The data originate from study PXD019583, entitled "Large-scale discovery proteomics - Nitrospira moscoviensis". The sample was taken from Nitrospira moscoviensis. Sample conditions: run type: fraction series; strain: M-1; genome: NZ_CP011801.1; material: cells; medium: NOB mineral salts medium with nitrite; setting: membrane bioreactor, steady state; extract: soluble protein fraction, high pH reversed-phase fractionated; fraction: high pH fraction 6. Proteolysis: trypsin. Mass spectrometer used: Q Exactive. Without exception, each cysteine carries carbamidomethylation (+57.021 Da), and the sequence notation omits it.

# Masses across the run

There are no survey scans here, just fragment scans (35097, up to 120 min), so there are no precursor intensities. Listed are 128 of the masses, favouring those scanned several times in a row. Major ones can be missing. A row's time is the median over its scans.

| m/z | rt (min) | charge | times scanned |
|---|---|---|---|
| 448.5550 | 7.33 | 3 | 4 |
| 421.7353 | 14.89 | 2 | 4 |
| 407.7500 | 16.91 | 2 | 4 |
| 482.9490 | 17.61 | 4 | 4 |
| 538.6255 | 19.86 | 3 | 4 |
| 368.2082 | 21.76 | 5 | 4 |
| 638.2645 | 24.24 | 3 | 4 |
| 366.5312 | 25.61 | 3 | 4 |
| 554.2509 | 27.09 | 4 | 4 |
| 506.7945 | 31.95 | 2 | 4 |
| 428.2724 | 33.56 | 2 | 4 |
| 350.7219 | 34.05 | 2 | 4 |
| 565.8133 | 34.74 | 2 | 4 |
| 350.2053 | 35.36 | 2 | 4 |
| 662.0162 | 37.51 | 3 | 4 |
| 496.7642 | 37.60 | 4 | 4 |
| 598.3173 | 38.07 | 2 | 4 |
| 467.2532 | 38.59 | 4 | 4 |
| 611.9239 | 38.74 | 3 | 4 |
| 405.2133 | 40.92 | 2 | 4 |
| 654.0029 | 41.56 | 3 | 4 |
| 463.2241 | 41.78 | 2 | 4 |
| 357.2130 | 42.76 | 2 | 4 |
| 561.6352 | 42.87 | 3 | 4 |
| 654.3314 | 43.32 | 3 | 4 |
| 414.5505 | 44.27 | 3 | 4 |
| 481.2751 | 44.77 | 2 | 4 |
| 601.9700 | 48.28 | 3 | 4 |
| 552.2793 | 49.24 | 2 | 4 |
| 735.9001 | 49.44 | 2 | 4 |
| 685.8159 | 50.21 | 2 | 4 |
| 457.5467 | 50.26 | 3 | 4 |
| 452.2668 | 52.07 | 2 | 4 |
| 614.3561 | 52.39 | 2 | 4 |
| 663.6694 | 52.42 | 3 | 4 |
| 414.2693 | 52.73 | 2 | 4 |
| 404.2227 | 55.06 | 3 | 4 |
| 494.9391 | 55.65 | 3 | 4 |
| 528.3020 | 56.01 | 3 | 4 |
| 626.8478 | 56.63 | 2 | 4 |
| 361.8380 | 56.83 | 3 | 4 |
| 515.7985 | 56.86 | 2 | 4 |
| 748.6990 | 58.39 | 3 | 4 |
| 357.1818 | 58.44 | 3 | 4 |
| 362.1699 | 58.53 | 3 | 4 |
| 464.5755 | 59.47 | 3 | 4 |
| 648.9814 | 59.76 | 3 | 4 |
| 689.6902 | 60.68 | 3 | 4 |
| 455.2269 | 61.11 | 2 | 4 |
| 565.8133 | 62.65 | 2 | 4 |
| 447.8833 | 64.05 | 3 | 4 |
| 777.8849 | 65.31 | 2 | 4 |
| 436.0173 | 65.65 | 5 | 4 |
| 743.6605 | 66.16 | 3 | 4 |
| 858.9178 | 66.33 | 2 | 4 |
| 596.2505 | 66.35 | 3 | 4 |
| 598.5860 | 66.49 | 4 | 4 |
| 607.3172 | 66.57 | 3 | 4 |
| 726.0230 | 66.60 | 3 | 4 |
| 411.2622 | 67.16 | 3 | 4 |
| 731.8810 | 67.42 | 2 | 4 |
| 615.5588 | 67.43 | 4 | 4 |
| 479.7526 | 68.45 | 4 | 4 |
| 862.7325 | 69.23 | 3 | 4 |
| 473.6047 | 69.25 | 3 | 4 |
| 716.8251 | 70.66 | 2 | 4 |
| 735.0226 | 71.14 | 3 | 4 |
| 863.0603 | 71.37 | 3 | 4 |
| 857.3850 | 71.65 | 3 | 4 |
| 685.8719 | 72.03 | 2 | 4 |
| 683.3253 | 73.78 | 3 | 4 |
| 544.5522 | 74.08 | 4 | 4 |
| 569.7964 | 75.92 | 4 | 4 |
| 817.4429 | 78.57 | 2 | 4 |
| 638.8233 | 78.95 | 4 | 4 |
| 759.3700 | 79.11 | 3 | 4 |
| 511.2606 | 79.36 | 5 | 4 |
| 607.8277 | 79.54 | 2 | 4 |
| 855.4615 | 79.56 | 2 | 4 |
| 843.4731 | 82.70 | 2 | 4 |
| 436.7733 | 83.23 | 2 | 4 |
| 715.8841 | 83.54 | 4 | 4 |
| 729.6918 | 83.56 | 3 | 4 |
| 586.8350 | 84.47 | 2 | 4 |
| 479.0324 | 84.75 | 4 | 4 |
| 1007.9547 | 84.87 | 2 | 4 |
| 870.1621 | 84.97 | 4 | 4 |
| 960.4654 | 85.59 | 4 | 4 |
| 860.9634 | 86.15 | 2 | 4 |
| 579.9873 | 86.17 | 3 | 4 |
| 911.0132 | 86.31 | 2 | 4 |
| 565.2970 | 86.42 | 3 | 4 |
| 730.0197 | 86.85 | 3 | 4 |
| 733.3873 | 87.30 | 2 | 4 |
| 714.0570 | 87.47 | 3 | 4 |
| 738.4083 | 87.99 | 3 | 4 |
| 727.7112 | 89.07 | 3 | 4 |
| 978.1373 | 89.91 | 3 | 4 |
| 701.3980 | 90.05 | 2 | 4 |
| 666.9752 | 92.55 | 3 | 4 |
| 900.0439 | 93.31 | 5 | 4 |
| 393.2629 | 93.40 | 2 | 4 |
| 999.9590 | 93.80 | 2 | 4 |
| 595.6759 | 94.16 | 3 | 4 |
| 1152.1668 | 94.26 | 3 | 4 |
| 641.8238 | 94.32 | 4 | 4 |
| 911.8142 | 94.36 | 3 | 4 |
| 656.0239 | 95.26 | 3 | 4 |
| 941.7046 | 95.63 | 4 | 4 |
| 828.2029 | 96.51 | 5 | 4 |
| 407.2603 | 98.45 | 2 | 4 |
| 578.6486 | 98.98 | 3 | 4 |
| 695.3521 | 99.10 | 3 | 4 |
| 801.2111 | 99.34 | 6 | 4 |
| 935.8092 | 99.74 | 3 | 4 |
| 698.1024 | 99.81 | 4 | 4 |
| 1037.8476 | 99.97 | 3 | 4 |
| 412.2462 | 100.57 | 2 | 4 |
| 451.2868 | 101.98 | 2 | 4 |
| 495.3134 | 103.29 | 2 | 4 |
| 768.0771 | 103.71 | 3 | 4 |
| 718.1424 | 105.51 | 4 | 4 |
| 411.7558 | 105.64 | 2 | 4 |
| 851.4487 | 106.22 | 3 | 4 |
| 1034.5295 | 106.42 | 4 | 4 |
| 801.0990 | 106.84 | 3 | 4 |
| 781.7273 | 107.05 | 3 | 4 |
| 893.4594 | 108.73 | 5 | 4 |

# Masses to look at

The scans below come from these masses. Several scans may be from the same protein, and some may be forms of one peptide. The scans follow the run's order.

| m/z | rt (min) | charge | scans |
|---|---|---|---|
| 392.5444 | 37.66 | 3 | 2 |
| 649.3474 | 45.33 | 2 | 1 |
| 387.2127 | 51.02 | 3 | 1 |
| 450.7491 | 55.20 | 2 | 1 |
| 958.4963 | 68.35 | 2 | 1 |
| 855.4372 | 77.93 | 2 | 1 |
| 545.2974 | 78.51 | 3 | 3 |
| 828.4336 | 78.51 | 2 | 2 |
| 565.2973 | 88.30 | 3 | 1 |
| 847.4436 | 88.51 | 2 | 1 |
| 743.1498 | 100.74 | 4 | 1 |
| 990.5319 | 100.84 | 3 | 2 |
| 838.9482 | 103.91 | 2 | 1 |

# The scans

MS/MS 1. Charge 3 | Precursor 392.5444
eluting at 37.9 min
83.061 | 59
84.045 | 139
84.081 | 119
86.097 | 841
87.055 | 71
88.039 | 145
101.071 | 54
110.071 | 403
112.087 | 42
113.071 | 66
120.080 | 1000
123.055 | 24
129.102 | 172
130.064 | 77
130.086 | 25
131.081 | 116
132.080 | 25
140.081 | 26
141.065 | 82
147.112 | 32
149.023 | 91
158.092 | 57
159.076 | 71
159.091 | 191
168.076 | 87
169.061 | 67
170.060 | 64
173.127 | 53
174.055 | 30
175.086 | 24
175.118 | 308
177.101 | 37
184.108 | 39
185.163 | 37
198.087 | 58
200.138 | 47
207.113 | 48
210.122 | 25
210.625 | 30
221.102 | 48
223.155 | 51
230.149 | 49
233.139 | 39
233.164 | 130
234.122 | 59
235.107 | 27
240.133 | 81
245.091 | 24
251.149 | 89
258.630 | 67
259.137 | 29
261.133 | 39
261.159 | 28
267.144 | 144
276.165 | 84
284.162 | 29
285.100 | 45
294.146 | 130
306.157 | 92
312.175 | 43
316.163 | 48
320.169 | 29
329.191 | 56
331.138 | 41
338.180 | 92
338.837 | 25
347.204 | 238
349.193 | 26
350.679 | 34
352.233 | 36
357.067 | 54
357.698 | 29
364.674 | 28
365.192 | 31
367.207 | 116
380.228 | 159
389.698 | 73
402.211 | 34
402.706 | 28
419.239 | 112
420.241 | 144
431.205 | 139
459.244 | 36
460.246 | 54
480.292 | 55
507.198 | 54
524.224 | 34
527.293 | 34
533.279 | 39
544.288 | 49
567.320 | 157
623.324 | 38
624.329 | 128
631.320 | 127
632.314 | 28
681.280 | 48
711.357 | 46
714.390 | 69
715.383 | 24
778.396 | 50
Rank 1: QGVLFSLHM(+15.99)K, 99%
Protein: Isocitrate dehydrogenase [NADP] (idh, A0A0K2G8E9)
Explained peaks: 84.045 Q-NH3 immonium; 84.081 K-NH3 immonium; 86.097 L/I immonium; 101.071 a1; 110.071 H immonium; 120.080 F immonium; 129.102 y1-H2O; 130.086 y1-NH3; 147.112 y1; 158.092 a2; 168.076 b2-H2O; 169.061 b2-NH3; 230.149 y2-CH4SO; 267.144 b3-H2O; 284.162 y5-CH4SO²⁺; 294.146 y2; 316.163 y5²⁺; 320.169 internal SLH-H2O; 338.180 internal SLH; 357.698 y6-CH4SO²⁺; 367.207 y3-CH4SO; 380.228 b4-H2O; 389.698 y6²⁺; 431.205 y3; 480.292 y4-CH4SO; 527.293 b5-H2O; 544.288 y4; 567.320 y5-CH4SO; 631.320 y5; 714.390 y6-CH4SO; 778.396 y6

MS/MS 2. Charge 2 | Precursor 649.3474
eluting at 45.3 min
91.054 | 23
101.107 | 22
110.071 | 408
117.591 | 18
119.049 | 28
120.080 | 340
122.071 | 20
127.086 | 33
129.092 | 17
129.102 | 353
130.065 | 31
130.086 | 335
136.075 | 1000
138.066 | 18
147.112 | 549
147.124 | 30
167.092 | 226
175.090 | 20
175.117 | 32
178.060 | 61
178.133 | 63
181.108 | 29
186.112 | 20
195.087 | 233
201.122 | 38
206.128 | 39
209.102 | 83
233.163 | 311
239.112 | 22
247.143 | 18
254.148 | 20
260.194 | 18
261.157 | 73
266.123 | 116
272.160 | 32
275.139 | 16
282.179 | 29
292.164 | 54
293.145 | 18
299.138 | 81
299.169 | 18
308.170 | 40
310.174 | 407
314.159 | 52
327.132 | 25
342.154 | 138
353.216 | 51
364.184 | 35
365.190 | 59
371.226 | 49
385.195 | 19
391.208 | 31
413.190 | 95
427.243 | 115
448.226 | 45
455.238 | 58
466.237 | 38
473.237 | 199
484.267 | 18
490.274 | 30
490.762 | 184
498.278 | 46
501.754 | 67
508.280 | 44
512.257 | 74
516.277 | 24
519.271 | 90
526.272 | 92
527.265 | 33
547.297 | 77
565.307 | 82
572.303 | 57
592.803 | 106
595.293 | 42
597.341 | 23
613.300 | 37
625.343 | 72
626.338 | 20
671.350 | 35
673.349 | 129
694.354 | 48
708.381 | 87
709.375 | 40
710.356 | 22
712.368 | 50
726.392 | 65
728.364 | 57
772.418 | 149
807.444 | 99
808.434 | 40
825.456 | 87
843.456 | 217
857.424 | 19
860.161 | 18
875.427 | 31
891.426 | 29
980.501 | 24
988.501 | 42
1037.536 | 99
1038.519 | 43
Rank 1: IFGHAVTVYYK, 99%
Protein: Isocitrate dehydrogenase [NADP] (idh, A0A0K2G8E9)
Explained peaks: 101.107 K immonium; 110.071 H immonium; 120.080 F immonium; 129.102 y1-H2O; 130.086 y1-NH3; 136.075 Y immonium; 147.112 y1; 167.092 internal GH-CO; 181.108 internal HA-CO; 195.087 internal GH; 201.122 internal VT; 209.102 internal HA; 233.163 a2; 254.148 internal AVT-H2O; 261.157 b2; 266.123 internal GHA; 272.160 internal AVT; 292.164 y2-H2O; 293.145 y2-NH3; 299.138 internal YY-CO; 308.170 internal HAV; 310.174 y2; 327.132 internal YY; 342.154 internal FGH; 364.184 internal TVY; 365.190 internal GHAV; 371.226 internal AVTV; 413.190 internal FGHA; 427.243 a4; 455.238 b4; 473.237 y3; 490.762 y8²⁺; 498.278 a5; 519.271 y9²⁺; 526.272 b5; 572.303 y4; 592.803 y10²⁺; 625.343 b6; 673.349 y5; 708.381 b7-H2O; 726.392 b7; 772.418 y6; 807.444 b8-H2O; 825.456 b8; 843.456 y7; 1037.536 y9

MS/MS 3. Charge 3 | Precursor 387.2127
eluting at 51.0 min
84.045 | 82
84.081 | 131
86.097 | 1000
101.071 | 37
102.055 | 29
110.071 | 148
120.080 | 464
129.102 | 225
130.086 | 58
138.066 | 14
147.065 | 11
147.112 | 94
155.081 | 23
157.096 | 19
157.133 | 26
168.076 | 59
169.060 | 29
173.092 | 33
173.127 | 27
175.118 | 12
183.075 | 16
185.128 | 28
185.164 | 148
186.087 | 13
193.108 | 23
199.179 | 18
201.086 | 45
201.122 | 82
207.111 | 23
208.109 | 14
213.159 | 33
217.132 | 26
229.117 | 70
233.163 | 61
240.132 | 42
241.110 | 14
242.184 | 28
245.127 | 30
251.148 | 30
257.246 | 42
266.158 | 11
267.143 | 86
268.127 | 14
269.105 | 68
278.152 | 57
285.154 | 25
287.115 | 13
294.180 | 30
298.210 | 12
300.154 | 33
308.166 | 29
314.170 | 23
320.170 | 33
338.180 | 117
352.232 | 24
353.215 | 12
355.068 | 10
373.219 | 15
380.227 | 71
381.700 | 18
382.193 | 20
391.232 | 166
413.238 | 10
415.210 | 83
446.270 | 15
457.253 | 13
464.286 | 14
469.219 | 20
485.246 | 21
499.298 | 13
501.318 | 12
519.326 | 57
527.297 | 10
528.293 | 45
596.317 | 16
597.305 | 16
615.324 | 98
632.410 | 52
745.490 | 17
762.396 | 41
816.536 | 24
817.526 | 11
Compared with scan 1, the neutral mass is about 16.00 Da lighter. Recurring here: scan 1's y1. Moved by the same mass, divided by the ion's charge: that scan's y2 to 278.152, y3 to 415.210, y4 to 528.293, y5 to 615.324, y5²⁺ to 308.166.
Rank 1: QGVLFSLHMK, 99%
Protein: Isocitrate dehydrogenase [NADP] (idh, A0A0K2G8E9)
Explained peaks: 84.045 Q-NH3 immonium; 84.081 K-NH3 immonium; 86.097 L/I immonium; 101.071 a1; 110.071 H immonium; 120.080 F immonium; 129.102 y1-H2O; 130.086 y1-NH3; 147.112 y1; 157.096 internal GV; 168.076 b2-H2O; 169.060 b2-NH3; 173.127 internal SL-CO; 186.087 b2; 201.122 internal SL; 208.109 y3²⁺; 241.110 internal HM-CO; 251.148 internal LH; 267.143 b3-H2O; 268.127 b3-NH3; 269.105 internal HM; 278.152 y2; 285.154 b3; 308.166 y5²⁺; 320.170 internal SLH-H2O; 338.180 internal SLH; 380.227 b4-H2O; 381.700 y6²⁺; 415.210 y3; 469.219 internal SLHM; 485.246 internal FSLH; 527.297 b5-H2O; 528.293 y4; 615.324 y5; 762.396 y6
Further peaks fit a co-eluting peptide: LVEAIIKPFK/3 at m/z 386.58, with 213.159 b2; 294.180 y2; 391.232 y3; 413.238 b4; 519.326 y4; 632.410 y5; 745.490 y6

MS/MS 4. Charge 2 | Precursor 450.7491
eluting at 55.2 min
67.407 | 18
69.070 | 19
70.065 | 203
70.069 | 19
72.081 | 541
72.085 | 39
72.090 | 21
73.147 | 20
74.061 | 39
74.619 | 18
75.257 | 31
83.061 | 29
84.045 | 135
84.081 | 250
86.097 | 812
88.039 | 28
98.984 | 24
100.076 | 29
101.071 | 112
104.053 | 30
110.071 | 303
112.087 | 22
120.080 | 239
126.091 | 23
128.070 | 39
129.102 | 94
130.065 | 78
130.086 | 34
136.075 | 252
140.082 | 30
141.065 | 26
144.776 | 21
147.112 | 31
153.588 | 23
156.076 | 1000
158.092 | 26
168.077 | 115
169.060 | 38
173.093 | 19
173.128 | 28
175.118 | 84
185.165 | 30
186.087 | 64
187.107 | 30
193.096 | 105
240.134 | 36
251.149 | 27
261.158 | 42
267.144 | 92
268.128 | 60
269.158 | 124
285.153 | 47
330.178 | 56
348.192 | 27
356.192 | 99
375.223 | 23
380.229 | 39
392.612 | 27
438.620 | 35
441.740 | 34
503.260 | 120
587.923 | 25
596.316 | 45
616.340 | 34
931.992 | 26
Relative to scan 3, this peptide measures about 259.13 Da lighter. Shared peaks include that scan's b2 and b3. Moved by the same mass: scan 3's y3 to 156.076 (y1 here), y4 to 269.158 (y2 here), y5 to 356.192 (y3 here), y6 to 503.260 (y4 here).
Rank 1: QGVLFSLH, 99%
Protein: Isocitrate dehydrogenase [NADP] (idh, A0A0K2G8E9)
Explained peaks: 72.081 V immonium; 84.045 Q-NH3 immonium; 86.097 L/I immonium; 101.071 a1; 110.071 H immonium; 120.080 F immonium; 156.076 y1; 158.092 a2; 168.077 b2-H2O; 169.060 b2-NH3; 186.087 b2; 251.149 y2-H2O; 261.158 internal LF; 267.144 b3-H2O; 268.128 b3-NH3; 269.158 y2; 285.153 b3; 330.178 internal LFS-H2O; 348.192 internal LFS; 356.192 y3; 380.229 b4-H2O; 441.740 parent-H2O²⁺; 503.260 y4; 616.340 y5

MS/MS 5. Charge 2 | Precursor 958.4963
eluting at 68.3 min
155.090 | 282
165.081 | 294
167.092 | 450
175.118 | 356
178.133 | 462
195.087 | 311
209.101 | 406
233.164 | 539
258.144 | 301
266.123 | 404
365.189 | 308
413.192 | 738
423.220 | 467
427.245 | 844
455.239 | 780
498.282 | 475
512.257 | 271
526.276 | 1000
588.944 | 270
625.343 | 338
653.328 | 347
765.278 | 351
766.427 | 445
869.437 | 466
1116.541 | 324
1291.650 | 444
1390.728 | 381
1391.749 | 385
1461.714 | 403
Against scan 2, this peptide measures about 618.30 Da heavier. Recurring here: scan 2's b4, b5 and b6. Shifted by that mass: scan 2's y5 to 1291.650 (y10 here), y6 to 1390.728 (y11 here).
Rank 1: IFGHAVTVYYKDVFEK, 90%
Protein: Isocitrate dehydrogenase [NADP] (idh, A0A0K2G8E9)
Explained peaks: 233.164 a2; 258.144 y2-H2O; 266.123 internal GHA; 365.189 internal GHAV; 413.192 internal FGHA; 423.220 y3; 427.245 a4; 455.239 b4; 498.282 a5; 526.276 b5; 625.343 b6; 1291.650 y10; 1390.728 y11

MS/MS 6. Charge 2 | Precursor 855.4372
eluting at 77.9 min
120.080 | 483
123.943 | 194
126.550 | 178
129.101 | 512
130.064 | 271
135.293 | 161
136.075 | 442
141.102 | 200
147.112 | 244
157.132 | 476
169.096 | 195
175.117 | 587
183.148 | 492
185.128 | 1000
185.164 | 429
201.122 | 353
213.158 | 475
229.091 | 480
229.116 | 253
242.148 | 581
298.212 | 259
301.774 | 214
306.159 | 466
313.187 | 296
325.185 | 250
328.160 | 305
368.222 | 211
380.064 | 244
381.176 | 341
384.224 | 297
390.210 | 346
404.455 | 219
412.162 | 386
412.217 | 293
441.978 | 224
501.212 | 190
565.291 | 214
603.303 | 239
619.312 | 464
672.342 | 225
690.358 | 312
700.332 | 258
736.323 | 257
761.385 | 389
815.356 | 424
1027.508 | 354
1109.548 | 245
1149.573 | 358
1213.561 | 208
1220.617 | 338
Rank 1: IALQAGEVIDATFM(+15.99)SK, 99%
Protein: Isocitrate dehydrogenase [NADP] (idh, A0A0K2G8E9)
Explained peaks: 120.080 F immonium; 129.101 y1-H2O; 147.112 y1; 157.132 a2; 185.128 b2; 298.212 b3; 313.187 internal ALQ; 381.176 y3; 384.224 internal ALQA; 565.291 y5-CH4SO; 700.332 y6; 815.356 y7; 1027.508 y9; 1149.573 y11-CH4SO; 1213.561 y11; 1220.617 y12-CH4SO

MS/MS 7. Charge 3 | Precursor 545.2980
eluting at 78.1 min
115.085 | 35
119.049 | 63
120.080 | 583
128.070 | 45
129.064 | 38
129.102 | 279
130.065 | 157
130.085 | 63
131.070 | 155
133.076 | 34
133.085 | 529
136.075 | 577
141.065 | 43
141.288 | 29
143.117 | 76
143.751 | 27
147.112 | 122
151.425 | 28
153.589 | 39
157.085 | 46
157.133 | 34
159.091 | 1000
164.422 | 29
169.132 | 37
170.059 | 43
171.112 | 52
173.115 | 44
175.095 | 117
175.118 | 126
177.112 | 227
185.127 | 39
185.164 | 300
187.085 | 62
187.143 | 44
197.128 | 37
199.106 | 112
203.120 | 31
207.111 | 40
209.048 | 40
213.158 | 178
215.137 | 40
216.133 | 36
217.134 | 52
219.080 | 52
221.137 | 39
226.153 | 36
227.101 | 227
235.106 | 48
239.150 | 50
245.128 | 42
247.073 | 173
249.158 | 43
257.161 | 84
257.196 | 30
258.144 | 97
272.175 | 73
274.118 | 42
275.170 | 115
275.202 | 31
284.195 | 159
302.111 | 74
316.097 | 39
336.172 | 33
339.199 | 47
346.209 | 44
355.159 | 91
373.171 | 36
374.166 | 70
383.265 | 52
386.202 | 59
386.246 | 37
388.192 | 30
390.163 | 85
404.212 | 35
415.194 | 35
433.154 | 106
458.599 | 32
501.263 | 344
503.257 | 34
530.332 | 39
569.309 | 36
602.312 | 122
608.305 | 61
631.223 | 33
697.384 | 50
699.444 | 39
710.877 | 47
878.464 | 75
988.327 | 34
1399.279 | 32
Rank 1: VLAVFPEYLTPEQK, 99%
Protein: Isocitrate dehydrogenase [NADP] (idh, A0A0K2G8E9)
Explained peaks: 120.080 F immonium; 129.102 y1-H2O; 130.085 y1-NH3; 136.075 Y immonium; 147.112 y1; 185.164 a2; 213.158 b2; 257.161 y2-H2O; 258.144 y2-NH3; 275.170 y2; 284.195 b3; 355.159 internal PEQ; 383.265 b4; 386.202 y3-H2O; 390.163 internal PEY; 404.212 y3; 501.263 y4; 530.332 b5; 602.312 y5; 697.384 y6-H2O; 878.464 y7

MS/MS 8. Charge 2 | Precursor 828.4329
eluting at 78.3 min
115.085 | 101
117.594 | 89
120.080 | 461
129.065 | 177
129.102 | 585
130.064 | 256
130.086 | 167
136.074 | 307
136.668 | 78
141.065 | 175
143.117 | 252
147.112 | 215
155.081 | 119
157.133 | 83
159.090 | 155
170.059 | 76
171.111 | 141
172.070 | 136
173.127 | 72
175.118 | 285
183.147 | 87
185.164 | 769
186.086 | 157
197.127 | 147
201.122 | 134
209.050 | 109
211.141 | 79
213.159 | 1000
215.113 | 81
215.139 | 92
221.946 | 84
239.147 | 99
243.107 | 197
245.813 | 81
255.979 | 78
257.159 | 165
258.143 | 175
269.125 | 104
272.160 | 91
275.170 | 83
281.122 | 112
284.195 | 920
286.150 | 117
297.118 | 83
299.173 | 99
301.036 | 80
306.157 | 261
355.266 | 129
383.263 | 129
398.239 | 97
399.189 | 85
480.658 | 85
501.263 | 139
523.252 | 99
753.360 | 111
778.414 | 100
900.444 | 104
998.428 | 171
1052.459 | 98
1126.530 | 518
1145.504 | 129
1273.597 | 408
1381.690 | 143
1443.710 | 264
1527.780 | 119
Relative to scan 7, this peptide measures about 21.98 Da heavier. Shared peaks include scan 7's b2, b3, b4, y1 and y2. Shifted by that mass: scan 7's y4 to 523.252, y7 to 900.444.
Rank 1: VLAVFPEYLTPEQK + a sodium ion in place of a proton (+21.982 Da) (site open), 90%
Protein: Isocitrate dehydrogenase [NADP] (idh, A0A0K2G8E9)
Explained peaks: 120.080 F immonium; 129.102 y1-H2O; 130.086 y1-NH3; 136.074 Y immonium; 143.117 internal AV-CO; 147.112 y1; 171.111 internal AV; 185.164 a2; 197.127 internal LT-H2O; 213.159 b2; 215.139 internal LT; 257.159 y2-H2O; 258.143 y2-NH3; 275.170 y2; 284.195 b3; 355.266 a4; 383.263 b4; 523.252 y4; 900.444 y7; 1126.530 y9; 1273.597 y10; 1381.690 b12; 1443.710 y12

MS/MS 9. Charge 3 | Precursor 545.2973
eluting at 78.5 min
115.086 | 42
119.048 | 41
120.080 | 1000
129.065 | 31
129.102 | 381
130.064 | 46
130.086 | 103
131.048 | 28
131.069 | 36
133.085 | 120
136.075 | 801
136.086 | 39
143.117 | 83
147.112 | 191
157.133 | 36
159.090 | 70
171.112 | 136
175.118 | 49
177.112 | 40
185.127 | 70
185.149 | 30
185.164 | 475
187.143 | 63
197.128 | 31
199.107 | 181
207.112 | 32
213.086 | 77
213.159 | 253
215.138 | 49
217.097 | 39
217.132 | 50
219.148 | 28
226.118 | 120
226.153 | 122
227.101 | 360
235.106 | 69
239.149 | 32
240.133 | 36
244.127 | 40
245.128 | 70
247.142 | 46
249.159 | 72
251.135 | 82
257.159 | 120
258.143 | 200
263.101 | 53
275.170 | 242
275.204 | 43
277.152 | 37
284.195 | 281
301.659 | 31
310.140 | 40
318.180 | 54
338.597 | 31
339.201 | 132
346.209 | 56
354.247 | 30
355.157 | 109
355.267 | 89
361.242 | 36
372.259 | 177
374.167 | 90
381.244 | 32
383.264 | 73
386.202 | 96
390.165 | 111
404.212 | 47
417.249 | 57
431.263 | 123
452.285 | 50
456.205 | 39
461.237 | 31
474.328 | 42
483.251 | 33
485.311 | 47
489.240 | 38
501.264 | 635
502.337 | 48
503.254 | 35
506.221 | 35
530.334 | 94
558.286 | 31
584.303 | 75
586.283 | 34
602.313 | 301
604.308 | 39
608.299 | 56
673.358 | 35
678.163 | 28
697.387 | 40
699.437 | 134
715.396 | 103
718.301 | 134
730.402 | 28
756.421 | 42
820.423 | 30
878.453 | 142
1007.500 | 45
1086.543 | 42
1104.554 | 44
The same precursor as scan 7 and at about the same time. The peaks in common include that scan's b4, b5, y1, y2, y3, y4, y5 and y7.
Rank 1: VLAVFPEYLTPEQK, 99%
Protein: Isocitrate dehydrogenase [NADP] (idh, A0A0K2G8E9)
Explained peaks: 120.080 F immonium; 129.102 y1-H2O; 130.086 y1-NH3; 136.075 Y immonium; 143.117 internal AV-CO; 147.112 y1; 157.133 internal LA-CO; 171.112 internal AV; 185.127 internal LA; 185.164 a2; 187.143 internal LT-CO; 197.128 internal LT-H2O; 199.107 internal TP; 213.159 b2; 215.138 internal LT; 217.132 internal FP-CO; 219.148 internal VF-CO; 227.101 internal PE; 245.128 internal FP; 247.142 internal VF; 249.159 internal YL-CO; 251.135 y4²⁺; 257.159 y2-H2O; 258.143 y2-NH3; 275.170 y2; 277.152 internal YL; 284.195 b3; 301.659 y5²⁺; 318.180 internal AVF; 355.157 internal PEQ; 355.267 a4; 374.167 internal FPE; 383.264 b4; 386.202 y3-H2O; 390.165 internal PEY; 404.212 y3; 431.263 internal LAVF; 456.205 internal TPEQ; 483.251 y4-H2O; 501.264 y4; 502.337 a5; 530.334 b5; 584.303 y5-H2O; 602.313 y5; 697.387 y6-H2O; 715.396 y6; 756.421 b7; 878.453 y7; 1007.500 y8; 1086.543 y9-H2O; 1104.554 y9

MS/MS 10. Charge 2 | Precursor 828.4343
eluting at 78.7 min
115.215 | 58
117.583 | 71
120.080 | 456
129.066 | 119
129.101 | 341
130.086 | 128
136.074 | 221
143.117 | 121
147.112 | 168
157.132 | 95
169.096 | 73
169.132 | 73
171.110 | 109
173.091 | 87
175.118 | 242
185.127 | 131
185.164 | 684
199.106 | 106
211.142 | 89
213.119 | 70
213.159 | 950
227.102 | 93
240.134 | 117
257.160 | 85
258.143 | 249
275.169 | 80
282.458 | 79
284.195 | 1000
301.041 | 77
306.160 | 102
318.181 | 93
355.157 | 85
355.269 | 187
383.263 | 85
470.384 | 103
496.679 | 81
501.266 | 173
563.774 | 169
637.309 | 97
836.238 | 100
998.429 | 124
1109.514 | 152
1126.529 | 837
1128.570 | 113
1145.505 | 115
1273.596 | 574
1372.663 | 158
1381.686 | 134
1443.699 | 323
Same precursor as scan 8 and at about the same time. A modification may sit on another residue here, which would move the fragments between the two sites. Shared peaks include scan 8's b3, b4, b12, y1, y2, y9, y10 and y12.
Rank 1: VLAVFPEYLTPEQK and a sodium ion in place of a proton (+21.982 Da), position not fixed by the fragments, 90%
Protein: Isocitrate dehydrogenase [NADP] (idh, A0A0K2G8E9)
Explained peaks: 120.080 F immonium; 129.101 y1-H2O; 130.086 y1-NH3; 136.074 Y immonium; 143.117 internal AV-CO; 147.112 y1; 157.132 internal LA-CO; 171.110 internal AV; 185.127 internal LA; 185.164 a2; 199.106 internal TP; 213.159 b2; 227.102 internal PE; 257.160 y2-H2O; 258.143 y2-NH3; 275.169 y2; 284.195 b3; 318.181 internal AVF; 355.157 internal PEQ; 355.269 a4; 383.263 b4; 501.266 y4; 563.774 y9²⁺; 637.309 y10²⁺; 1109.514 y9-NH3; 1126.529 y9; 1273.596 y10; 1372.663 y11; 1381.686 b12; 1443.699 y12

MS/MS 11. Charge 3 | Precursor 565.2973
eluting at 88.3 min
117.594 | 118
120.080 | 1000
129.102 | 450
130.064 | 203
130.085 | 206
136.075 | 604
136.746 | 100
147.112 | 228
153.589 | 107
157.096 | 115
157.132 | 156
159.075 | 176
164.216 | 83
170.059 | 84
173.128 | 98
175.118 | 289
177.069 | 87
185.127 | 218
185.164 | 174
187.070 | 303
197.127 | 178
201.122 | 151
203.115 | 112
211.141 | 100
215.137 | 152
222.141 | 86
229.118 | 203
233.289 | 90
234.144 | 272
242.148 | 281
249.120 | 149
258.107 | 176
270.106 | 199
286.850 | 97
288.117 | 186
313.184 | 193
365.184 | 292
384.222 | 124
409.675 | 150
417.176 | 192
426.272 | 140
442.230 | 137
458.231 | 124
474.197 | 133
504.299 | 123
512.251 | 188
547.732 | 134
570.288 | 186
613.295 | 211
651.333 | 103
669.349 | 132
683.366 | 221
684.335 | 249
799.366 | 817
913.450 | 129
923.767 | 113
Relative to scan 6, the neutral mass is about 15.99 Da lighter. Recurring here: scan 6's b2 and y1. Shifted by that mass: scan 6's y3 to 365.184, y6 to 684.335, y7 to 799.366.
Rank 1: IALQAGEVIDATFMSK, 98%
Protein: Isocitrate dehydrogenase [NADP] (idh, A0A0K2G8E9)
Explained peaks: 120.080 F immonium; 129.102 y1-H2O; 130.085 y1-NH3; 147.112 y1; 157.132 a2; 185.127 b2; 234.144 y2; 258.107 internal AGE; 270.106 internal DAT-H2O; 288.117 internal DAT; 313.184 internal ALQ; 365.184 y3; 384.222 internal ALQA; 426.272 b4; 512.251 y4; 613.295 y5; 683.366 b7; 684.335 y6; 799.366 y7

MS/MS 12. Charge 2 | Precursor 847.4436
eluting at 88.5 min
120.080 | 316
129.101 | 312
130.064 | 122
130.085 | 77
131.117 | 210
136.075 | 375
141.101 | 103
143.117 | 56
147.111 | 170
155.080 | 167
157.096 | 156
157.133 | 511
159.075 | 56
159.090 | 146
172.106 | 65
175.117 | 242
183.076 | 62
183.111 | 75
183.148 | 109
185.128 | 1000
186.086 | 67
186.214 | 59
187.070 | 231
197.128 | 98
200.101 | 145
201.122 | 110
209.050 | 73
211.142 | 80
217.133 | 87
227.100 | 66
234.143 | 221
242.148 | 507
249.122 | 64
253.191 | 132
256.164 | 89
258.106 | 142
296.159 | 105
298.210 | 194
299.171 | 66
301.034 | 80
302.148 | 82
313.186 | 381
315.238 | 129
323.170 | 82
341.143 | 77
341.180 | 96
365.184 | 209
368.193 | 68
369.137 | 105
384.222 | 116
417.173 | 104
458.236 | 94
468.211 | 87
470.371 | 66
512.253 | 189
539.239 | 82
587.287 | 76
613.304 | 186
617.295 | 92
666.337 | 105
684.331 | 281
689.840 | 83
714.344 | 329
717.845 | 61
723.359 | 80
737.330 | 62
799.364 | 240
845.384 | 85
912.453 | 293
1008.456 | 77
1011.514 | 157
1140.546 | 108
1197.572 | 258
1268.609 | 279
Same neutral mass as scan 11, at another charge and at about the same time. The peaks in common include scan 11's b2, y1, y2, y3, y4, y5, y6 and y7.
Rank 1: IALQAGEVIDATFMSK, 99%
Protein: Isocitrate dehydrogenase [NADP] (idh, A0A0K2G8E9)
Explained peaks: 120.080 F immonium; 129.101 y1-H2O; 130.085 y1-NH3; 147.111 y1; 157.133 a2; 159.075 internal GE-CO; 172.106 internal QA-CO; 185.128 b2; 187.070 internal GE; 200.101 internal QA; 234.143 y2; 242.148 internal LQ; 249.122 internal TF; 258.106 internal AGE; 298.210 b3; 313.186 internal ALQ; 365.184 y3; 384.222 internal ALQA; 512.253 y4; 613.304 y5; 666.337 b7-NH3; 684.331 y6; 689.840 y13-H2O²⁺; 799.364 y7; 912.453 y8; 1011.514 y9; 1140.546 y10; 1197.572 y11; 1268.609 y12

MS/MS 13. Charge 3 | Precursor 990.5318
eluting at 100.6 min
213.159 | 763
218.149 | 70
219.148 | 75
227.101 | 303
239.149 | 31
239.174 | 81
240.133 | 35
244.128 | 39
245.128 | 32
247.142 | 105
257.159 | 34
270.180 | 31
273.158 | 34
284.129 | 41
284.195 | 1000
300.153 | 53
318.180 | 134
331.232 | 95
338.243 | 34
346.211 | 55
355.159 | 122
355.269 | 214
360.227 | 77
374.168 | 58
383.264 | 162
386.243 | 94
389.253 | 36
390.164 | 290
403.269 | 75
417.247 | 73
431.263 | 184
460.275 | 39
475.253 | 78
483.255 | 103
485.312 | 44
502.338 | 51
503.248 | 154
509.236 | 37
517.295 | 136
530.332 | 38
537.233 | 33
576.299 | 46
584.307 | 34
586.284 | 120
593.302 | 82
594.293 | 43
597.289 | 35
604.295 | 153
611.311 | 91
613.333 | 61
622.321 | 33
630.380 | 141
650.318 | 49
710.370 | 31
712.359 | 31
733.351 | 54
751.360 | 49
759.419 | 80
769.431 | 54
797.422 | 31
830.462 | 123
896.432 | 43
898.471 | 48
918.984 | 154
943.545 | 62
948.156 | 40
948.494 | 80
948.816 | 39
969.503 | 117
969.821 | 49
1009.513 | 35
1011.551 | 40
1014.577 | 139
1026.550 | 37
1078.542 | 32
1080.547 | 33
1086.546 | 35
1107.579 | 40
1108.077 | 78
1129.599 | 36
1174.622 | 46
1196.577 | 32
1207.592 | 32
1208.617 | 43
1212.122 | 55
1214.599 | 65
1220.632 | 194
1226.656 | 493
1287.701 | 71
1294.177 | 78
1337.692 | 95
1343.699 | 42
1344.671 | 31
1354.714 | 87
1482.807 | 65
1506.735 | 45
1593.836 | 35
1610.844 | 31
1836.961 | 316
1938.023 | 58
Compared with scan 7, this peptide measures about 1335.70 Da heavier. Shared peaks include that scan's b2, b3, b4 and b5. Moved by the same mass: scan 7's y1 to 1482.807 (y14 here), y4 to 1836.961 (y17 here), y5 to 1938.023 (y18 here).
Rank 1: VLAVFPEYLTPEQKQPDALAELGELAK, 99%
Protein: Isocitrate dehydrogenase [NADP] (idh, A0A0K2G8E9)
Explained peaks: 213.159 b2; 218.149 y2; 219.148 internal VF-CO; 227.101 internal PE; 245.128 internal FP; 247.142 internal VF; 257.159 internal QK; 284.195 b3; 300.153 internal DAL; 318.180 internal AVF; 331.232 y3; 355.159 internal PEQ; 355.269 a4; 374.168 internal FPE; 383.264 b4; 390.164 internal PEY; 431.263 internal LAVF; 460.275 y4; 475.253 internal YLTP; 483.255 internal PEQK; 502.338 a5; 503.248 internal PEYL; 517.295 y5; 530.332 b5; 537.233 internal FPEY; 604.295 internal PEYLT; 611.311 internal PEQKQ; 630.380 y6; 759.419 y7; 797.422 y15-NH3²⁺; 830.462 y8; 918.984 y17²⁺; 943.545 y9; 969.503 y18²⁺; 1014.577 y10; 1107.579 y20²⁺; 1108.077 y20²⁺+i; 1129.599 y11; 1212.122 y22-NH3²⁺; 1220.632 y22²⁺; 1226.656 y12; 1337.692 y13-NH3; 1343.699 y24²⁺; 1354.714 y13; 1482.807 y14; 1593.836 y15-NH3; 1836.961 y17; 1938.023 y18

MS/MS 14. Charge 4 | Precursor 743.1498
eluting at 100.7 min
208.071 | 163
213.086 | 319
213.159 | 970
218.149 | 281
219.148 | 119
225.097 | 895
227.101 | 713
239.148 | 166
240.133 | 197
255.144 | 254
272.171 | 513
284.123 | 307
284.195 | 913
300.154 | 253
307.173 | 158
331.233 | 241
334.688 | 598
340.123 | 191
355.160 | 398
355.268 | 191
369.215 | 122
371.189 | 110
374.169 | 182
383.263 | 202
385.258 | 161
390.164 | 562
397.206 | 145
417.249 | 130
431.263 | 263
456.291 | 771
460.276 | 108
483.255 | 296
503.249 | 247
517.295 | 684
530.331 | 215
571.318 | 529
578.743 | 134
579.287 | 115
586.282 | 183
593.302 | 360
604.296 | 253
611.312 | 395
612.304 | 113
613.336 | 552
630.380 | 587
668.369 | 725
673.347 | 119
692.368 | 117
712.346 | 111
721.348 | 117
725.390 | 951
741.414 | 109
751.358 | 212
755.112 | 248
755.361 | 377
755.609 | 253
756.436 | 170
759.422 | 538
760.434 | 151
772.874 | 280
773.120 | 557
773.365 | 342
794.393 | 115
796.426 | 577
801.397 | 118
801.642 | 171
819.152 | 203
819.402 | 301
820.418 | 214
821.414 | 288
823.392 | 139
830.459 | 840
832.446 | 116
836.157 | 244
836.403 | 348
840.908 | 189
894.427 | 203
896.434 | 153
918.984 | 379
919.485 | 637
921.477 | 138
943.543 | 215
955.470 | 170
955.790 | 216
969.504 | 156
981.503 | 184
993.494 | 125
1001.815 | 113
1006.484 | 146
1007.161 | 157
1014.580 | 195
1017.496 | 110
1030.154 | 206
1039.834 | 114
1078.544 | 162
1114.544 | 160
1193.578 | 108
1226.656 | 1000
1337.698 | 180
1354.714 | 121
The same neutral mass as scan 13, at another charge and at about the same time. Recurring here: scan 13's y7, y8, y9, y10, y12, y13, y17²⁺ and y18²⁺.
Rank 1: VLAVFPEYLTPEQKQPDALAELGELAK, 99%
Protein: Isocitrate dehydrogenase [NADP] (idh, A0A0K2G8E9)
Explained peaks: 213.159 b2; 218.149 y2; 284.123 internal PDA; 284.195 b3; 300.154 internal DAL; 331.233 y3; 355.160 internal PEQ; 355.268 a4; 371.189 internal DALA; 374.169 internal FPE; 383.263 b4; 390.164 internal PEY; 397.206 internal PDAL; 431.263 internal LAVF; 460.276 y4; 483.255 internal PEQK; 503.249 internal PEYL; 517.295 y5; 530.331 b5; 604.296 internal PEYLT; 611.312 internal PEQKQ; 630.380 y6; 741.414 y7-H2O; 759.422 y7; 830.459 y8; 918.984 y17²⁺; 919.485 b8; 943.543 y9; 969.504 y18²⁺; 1014.580 y10; 1226.656 y12; 1337.698 y13-NH3; 1354.714 y13
Further peaks fit a co-eluting peptide: RPLDLKDVVDASVEIFQER/3 at m/z 743.73, with 579.287 y4; 692.368 y5; 821.414 y6; 1078.544 y9; 1193.578 y10

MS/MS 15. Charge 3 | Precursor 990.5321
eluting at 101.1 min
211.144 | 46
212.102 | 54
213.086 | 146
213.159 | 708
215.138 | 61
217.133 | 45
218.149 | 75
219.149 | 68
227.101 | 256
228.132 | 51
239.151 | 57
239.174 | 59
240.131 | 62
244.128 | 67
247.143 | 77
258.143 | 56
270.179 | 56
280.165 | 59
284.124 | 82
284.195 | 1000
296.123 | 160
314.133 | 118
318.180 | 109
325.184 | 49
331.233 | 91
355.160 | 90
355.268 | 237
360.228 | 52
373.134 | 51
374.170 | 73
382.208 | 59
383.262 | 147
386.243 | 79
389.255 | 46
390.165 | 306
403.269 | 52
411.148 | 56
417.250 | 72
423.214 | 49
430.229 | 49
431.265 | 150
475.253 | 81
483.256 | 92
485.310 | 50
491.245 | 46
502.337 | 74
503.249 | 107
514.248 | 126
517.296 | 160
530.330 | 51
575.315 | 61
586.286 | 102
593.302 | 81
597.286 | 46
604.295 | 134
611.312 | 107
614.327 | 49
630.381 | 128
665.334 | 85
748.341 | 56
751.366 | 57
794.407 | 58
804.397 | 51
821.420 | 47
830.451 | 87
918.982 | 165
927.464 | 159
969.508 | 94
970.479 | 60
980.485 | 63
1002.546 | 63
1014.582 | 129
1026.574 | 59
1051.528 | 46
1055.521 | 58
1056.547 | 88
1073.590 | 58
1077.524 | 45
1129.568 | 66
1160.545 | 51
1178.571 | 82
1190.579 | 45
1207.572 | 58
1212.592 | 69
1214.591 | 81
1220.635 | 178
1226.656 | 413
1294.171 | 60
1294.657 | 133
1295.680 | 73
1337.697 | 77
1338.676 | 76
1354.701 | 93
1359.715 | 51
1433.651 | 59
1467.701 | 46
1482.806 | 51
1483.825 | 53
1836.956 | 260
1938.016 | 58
Same precursor as scan 13 and at about the same time. Shared peaks include that scan's y12, y13, y14, y17, y17²⁺, y18, y18²⁺ and y22²⁺.
Rank 1: VLAVFPEYLTPEQKQPDALAELGELAK, 99%
Protein: Isocitrate dehydrogenase [NADP] (idh, A0A0K2G8E9)
Explained peaks: 213.159 b2; 218.149 y2; 284.124 internal PDA; 284.195 b3; 318.180 internal AVF; 331.233 y3; 355.160 internal PEQ; 355.268 a4; 374.170 internal FPE; 383.262 b4; 390.165 internal PEY; 431.265 internal LAVF; 475.253 internal YLTP; 483.256 internal PEQK; 502.337 a5; 503.249 internal PEYL; 517.296 y5; 530.330 b5; 597.286 internal PDALAE; 604.295 internal PEYLT; 611.312 internal PEQKQ; 630.381 y6; 830.451 y8; 918.982 y17²⁺; 969.508 y18²⁺; 1014.582 y10; 1220.635 y22²⁺; 1226.656 y12; 1294.171 y23²⁺; 1337.697 y13-NH3; 1354.701 y13; 1359.715 b12; 1482.806 y14; 1836.956 y17; 1938.016 y18

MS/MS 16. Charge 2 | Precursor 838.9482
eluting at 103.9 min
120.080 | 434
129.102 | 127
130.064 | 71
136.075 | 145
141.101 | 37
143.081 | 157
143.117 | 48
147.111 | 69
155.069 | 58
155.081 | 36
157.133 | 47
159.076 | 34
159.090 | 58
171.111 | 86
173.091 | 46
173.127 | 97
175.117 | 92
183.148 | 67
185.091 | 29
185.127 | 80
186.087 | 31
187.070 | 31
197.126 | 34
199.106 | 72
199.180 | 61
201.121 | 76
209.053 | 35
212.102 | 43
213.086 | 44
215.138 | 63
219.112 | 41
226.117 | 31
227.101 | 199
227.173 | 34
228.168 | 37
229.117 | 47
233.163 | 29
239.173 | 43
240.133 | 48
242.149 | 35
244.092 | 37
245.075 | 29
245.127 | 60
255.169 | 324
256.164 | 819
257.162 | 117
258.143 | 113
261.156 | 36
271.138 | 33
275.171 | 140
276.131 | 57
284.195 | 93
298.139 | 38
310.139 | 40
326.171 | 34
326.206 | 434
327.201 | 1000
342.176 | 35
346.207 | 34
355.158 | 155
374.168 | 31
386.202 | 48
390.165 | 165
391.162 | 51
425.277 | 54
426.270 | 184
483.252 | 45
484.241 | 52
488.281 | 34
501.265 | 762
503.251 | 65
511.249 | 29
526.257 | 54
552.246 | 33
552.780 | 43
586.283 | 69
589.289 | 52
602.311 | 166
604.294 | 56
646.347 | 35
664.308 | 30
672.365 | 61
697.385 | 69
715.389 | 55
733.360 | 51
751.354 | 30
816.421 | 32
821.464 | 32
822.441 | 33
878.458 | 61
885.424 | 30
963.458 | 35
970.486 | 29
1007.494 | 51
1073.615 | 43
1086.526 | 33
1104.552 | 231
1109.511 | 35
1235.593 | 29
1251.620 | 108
Compared with scan 7, this peptide measures about 43.01 Da heavier. Shared peaks include that scan's y1, y2, y4, y5 and y7. Moved by the same mass: that scan's b2 to 256.164, b3 to 327.201, b4 to 426.270.
Rank 1: (+43.01)-VLAVFPEYLTPEQK, 90%
Protein: Isocitrate dehydrogenase [NADP] (idh, A0A0K2G8E9)
Explained peaks: 120.080 F immonium; 129.102 y1-H2O; 136.075 Y immonium; 143.081 b1; 143.117 internal AV-CO; 147.111 y1; 157.133 internal LA-CO; 171.111 internal AV; 185.127 internal LA; 197.126 internal LT-H2O; 199.106 internal TP; 215.138 internal LT; 227.101 internal PE; 228.168 a2; 245.127 internal FP; 256.164 b2; 258.143 y2-NH3; 275.171 y2; 284.195 internal LAV; 327.201 b3; 355.158 internal PEQ; 374.168 internal FPE; 386.202 y3-H2O; 390.165 internal PEY; 426.270 b4; 483.252 y4-H2O; 484.241 y4-NH3; 501.265 y4; 503.251 internal PEYL; 552.780 y9²⁺; 602.311 y5; 604.294 internal PEYLT; 697.385 y6-H2O; 715.389 y6; 878.458 y7; 1007.494 y8; 1104.552 y9; 1251.620 y10

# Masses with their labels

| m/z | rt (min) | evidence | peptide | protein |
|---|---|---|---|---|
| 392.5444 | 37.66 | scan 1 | QGVLFSLHM(+15.99)K | idh |
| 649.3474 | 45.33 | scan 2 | IFGHAVTVYYK | idh |
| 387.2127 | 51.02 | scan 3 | QGVLFSLHMK | idh |
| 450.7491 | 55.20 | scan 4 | QGVLFSLH | idh |
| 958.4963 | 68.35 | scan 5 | IFGHAVTVYYKDVFEK | idh |
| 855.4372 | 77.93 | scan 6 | IALQAGEVIDATFM(+15.99)SK | idh |
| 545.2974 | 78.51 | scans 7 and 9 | VLAVFPEYLTPEQK | idh |
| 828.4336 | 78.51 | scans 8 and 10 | VLAVFPEYLTPEQK plus a sodium ion in place of a proton (+21.982 Da), site not determined | idh |
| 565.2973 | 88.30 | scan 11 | IALQAGEVIDATFMSK | idh |
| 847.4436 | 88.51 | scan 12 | IALQAGEVIDATFMSK | idh |
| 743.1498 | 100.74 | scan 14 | VLAVFPEYLTPEQKQPDALAELGELAK | idh |
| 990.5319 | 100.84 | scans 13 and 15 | VLAVFPEYLTPEQKQPDALAELGELAK | idh |
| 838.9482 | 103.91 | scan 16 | (+43.01)-VLAVFPEYLTPEQK | idh |

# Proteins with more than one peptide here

- Scans 1, 2, 3, 4, 5, 6, 7, 8, 9, 10, 11, 12, 13, 14, 15 and 16: 7 peptides of Isocitrate dehydrogenase [NADP] (idh, A0A0K2G8E9). These scans cover residues 49-75, 215-230, 247-256 and 267-282 of its 743 residues.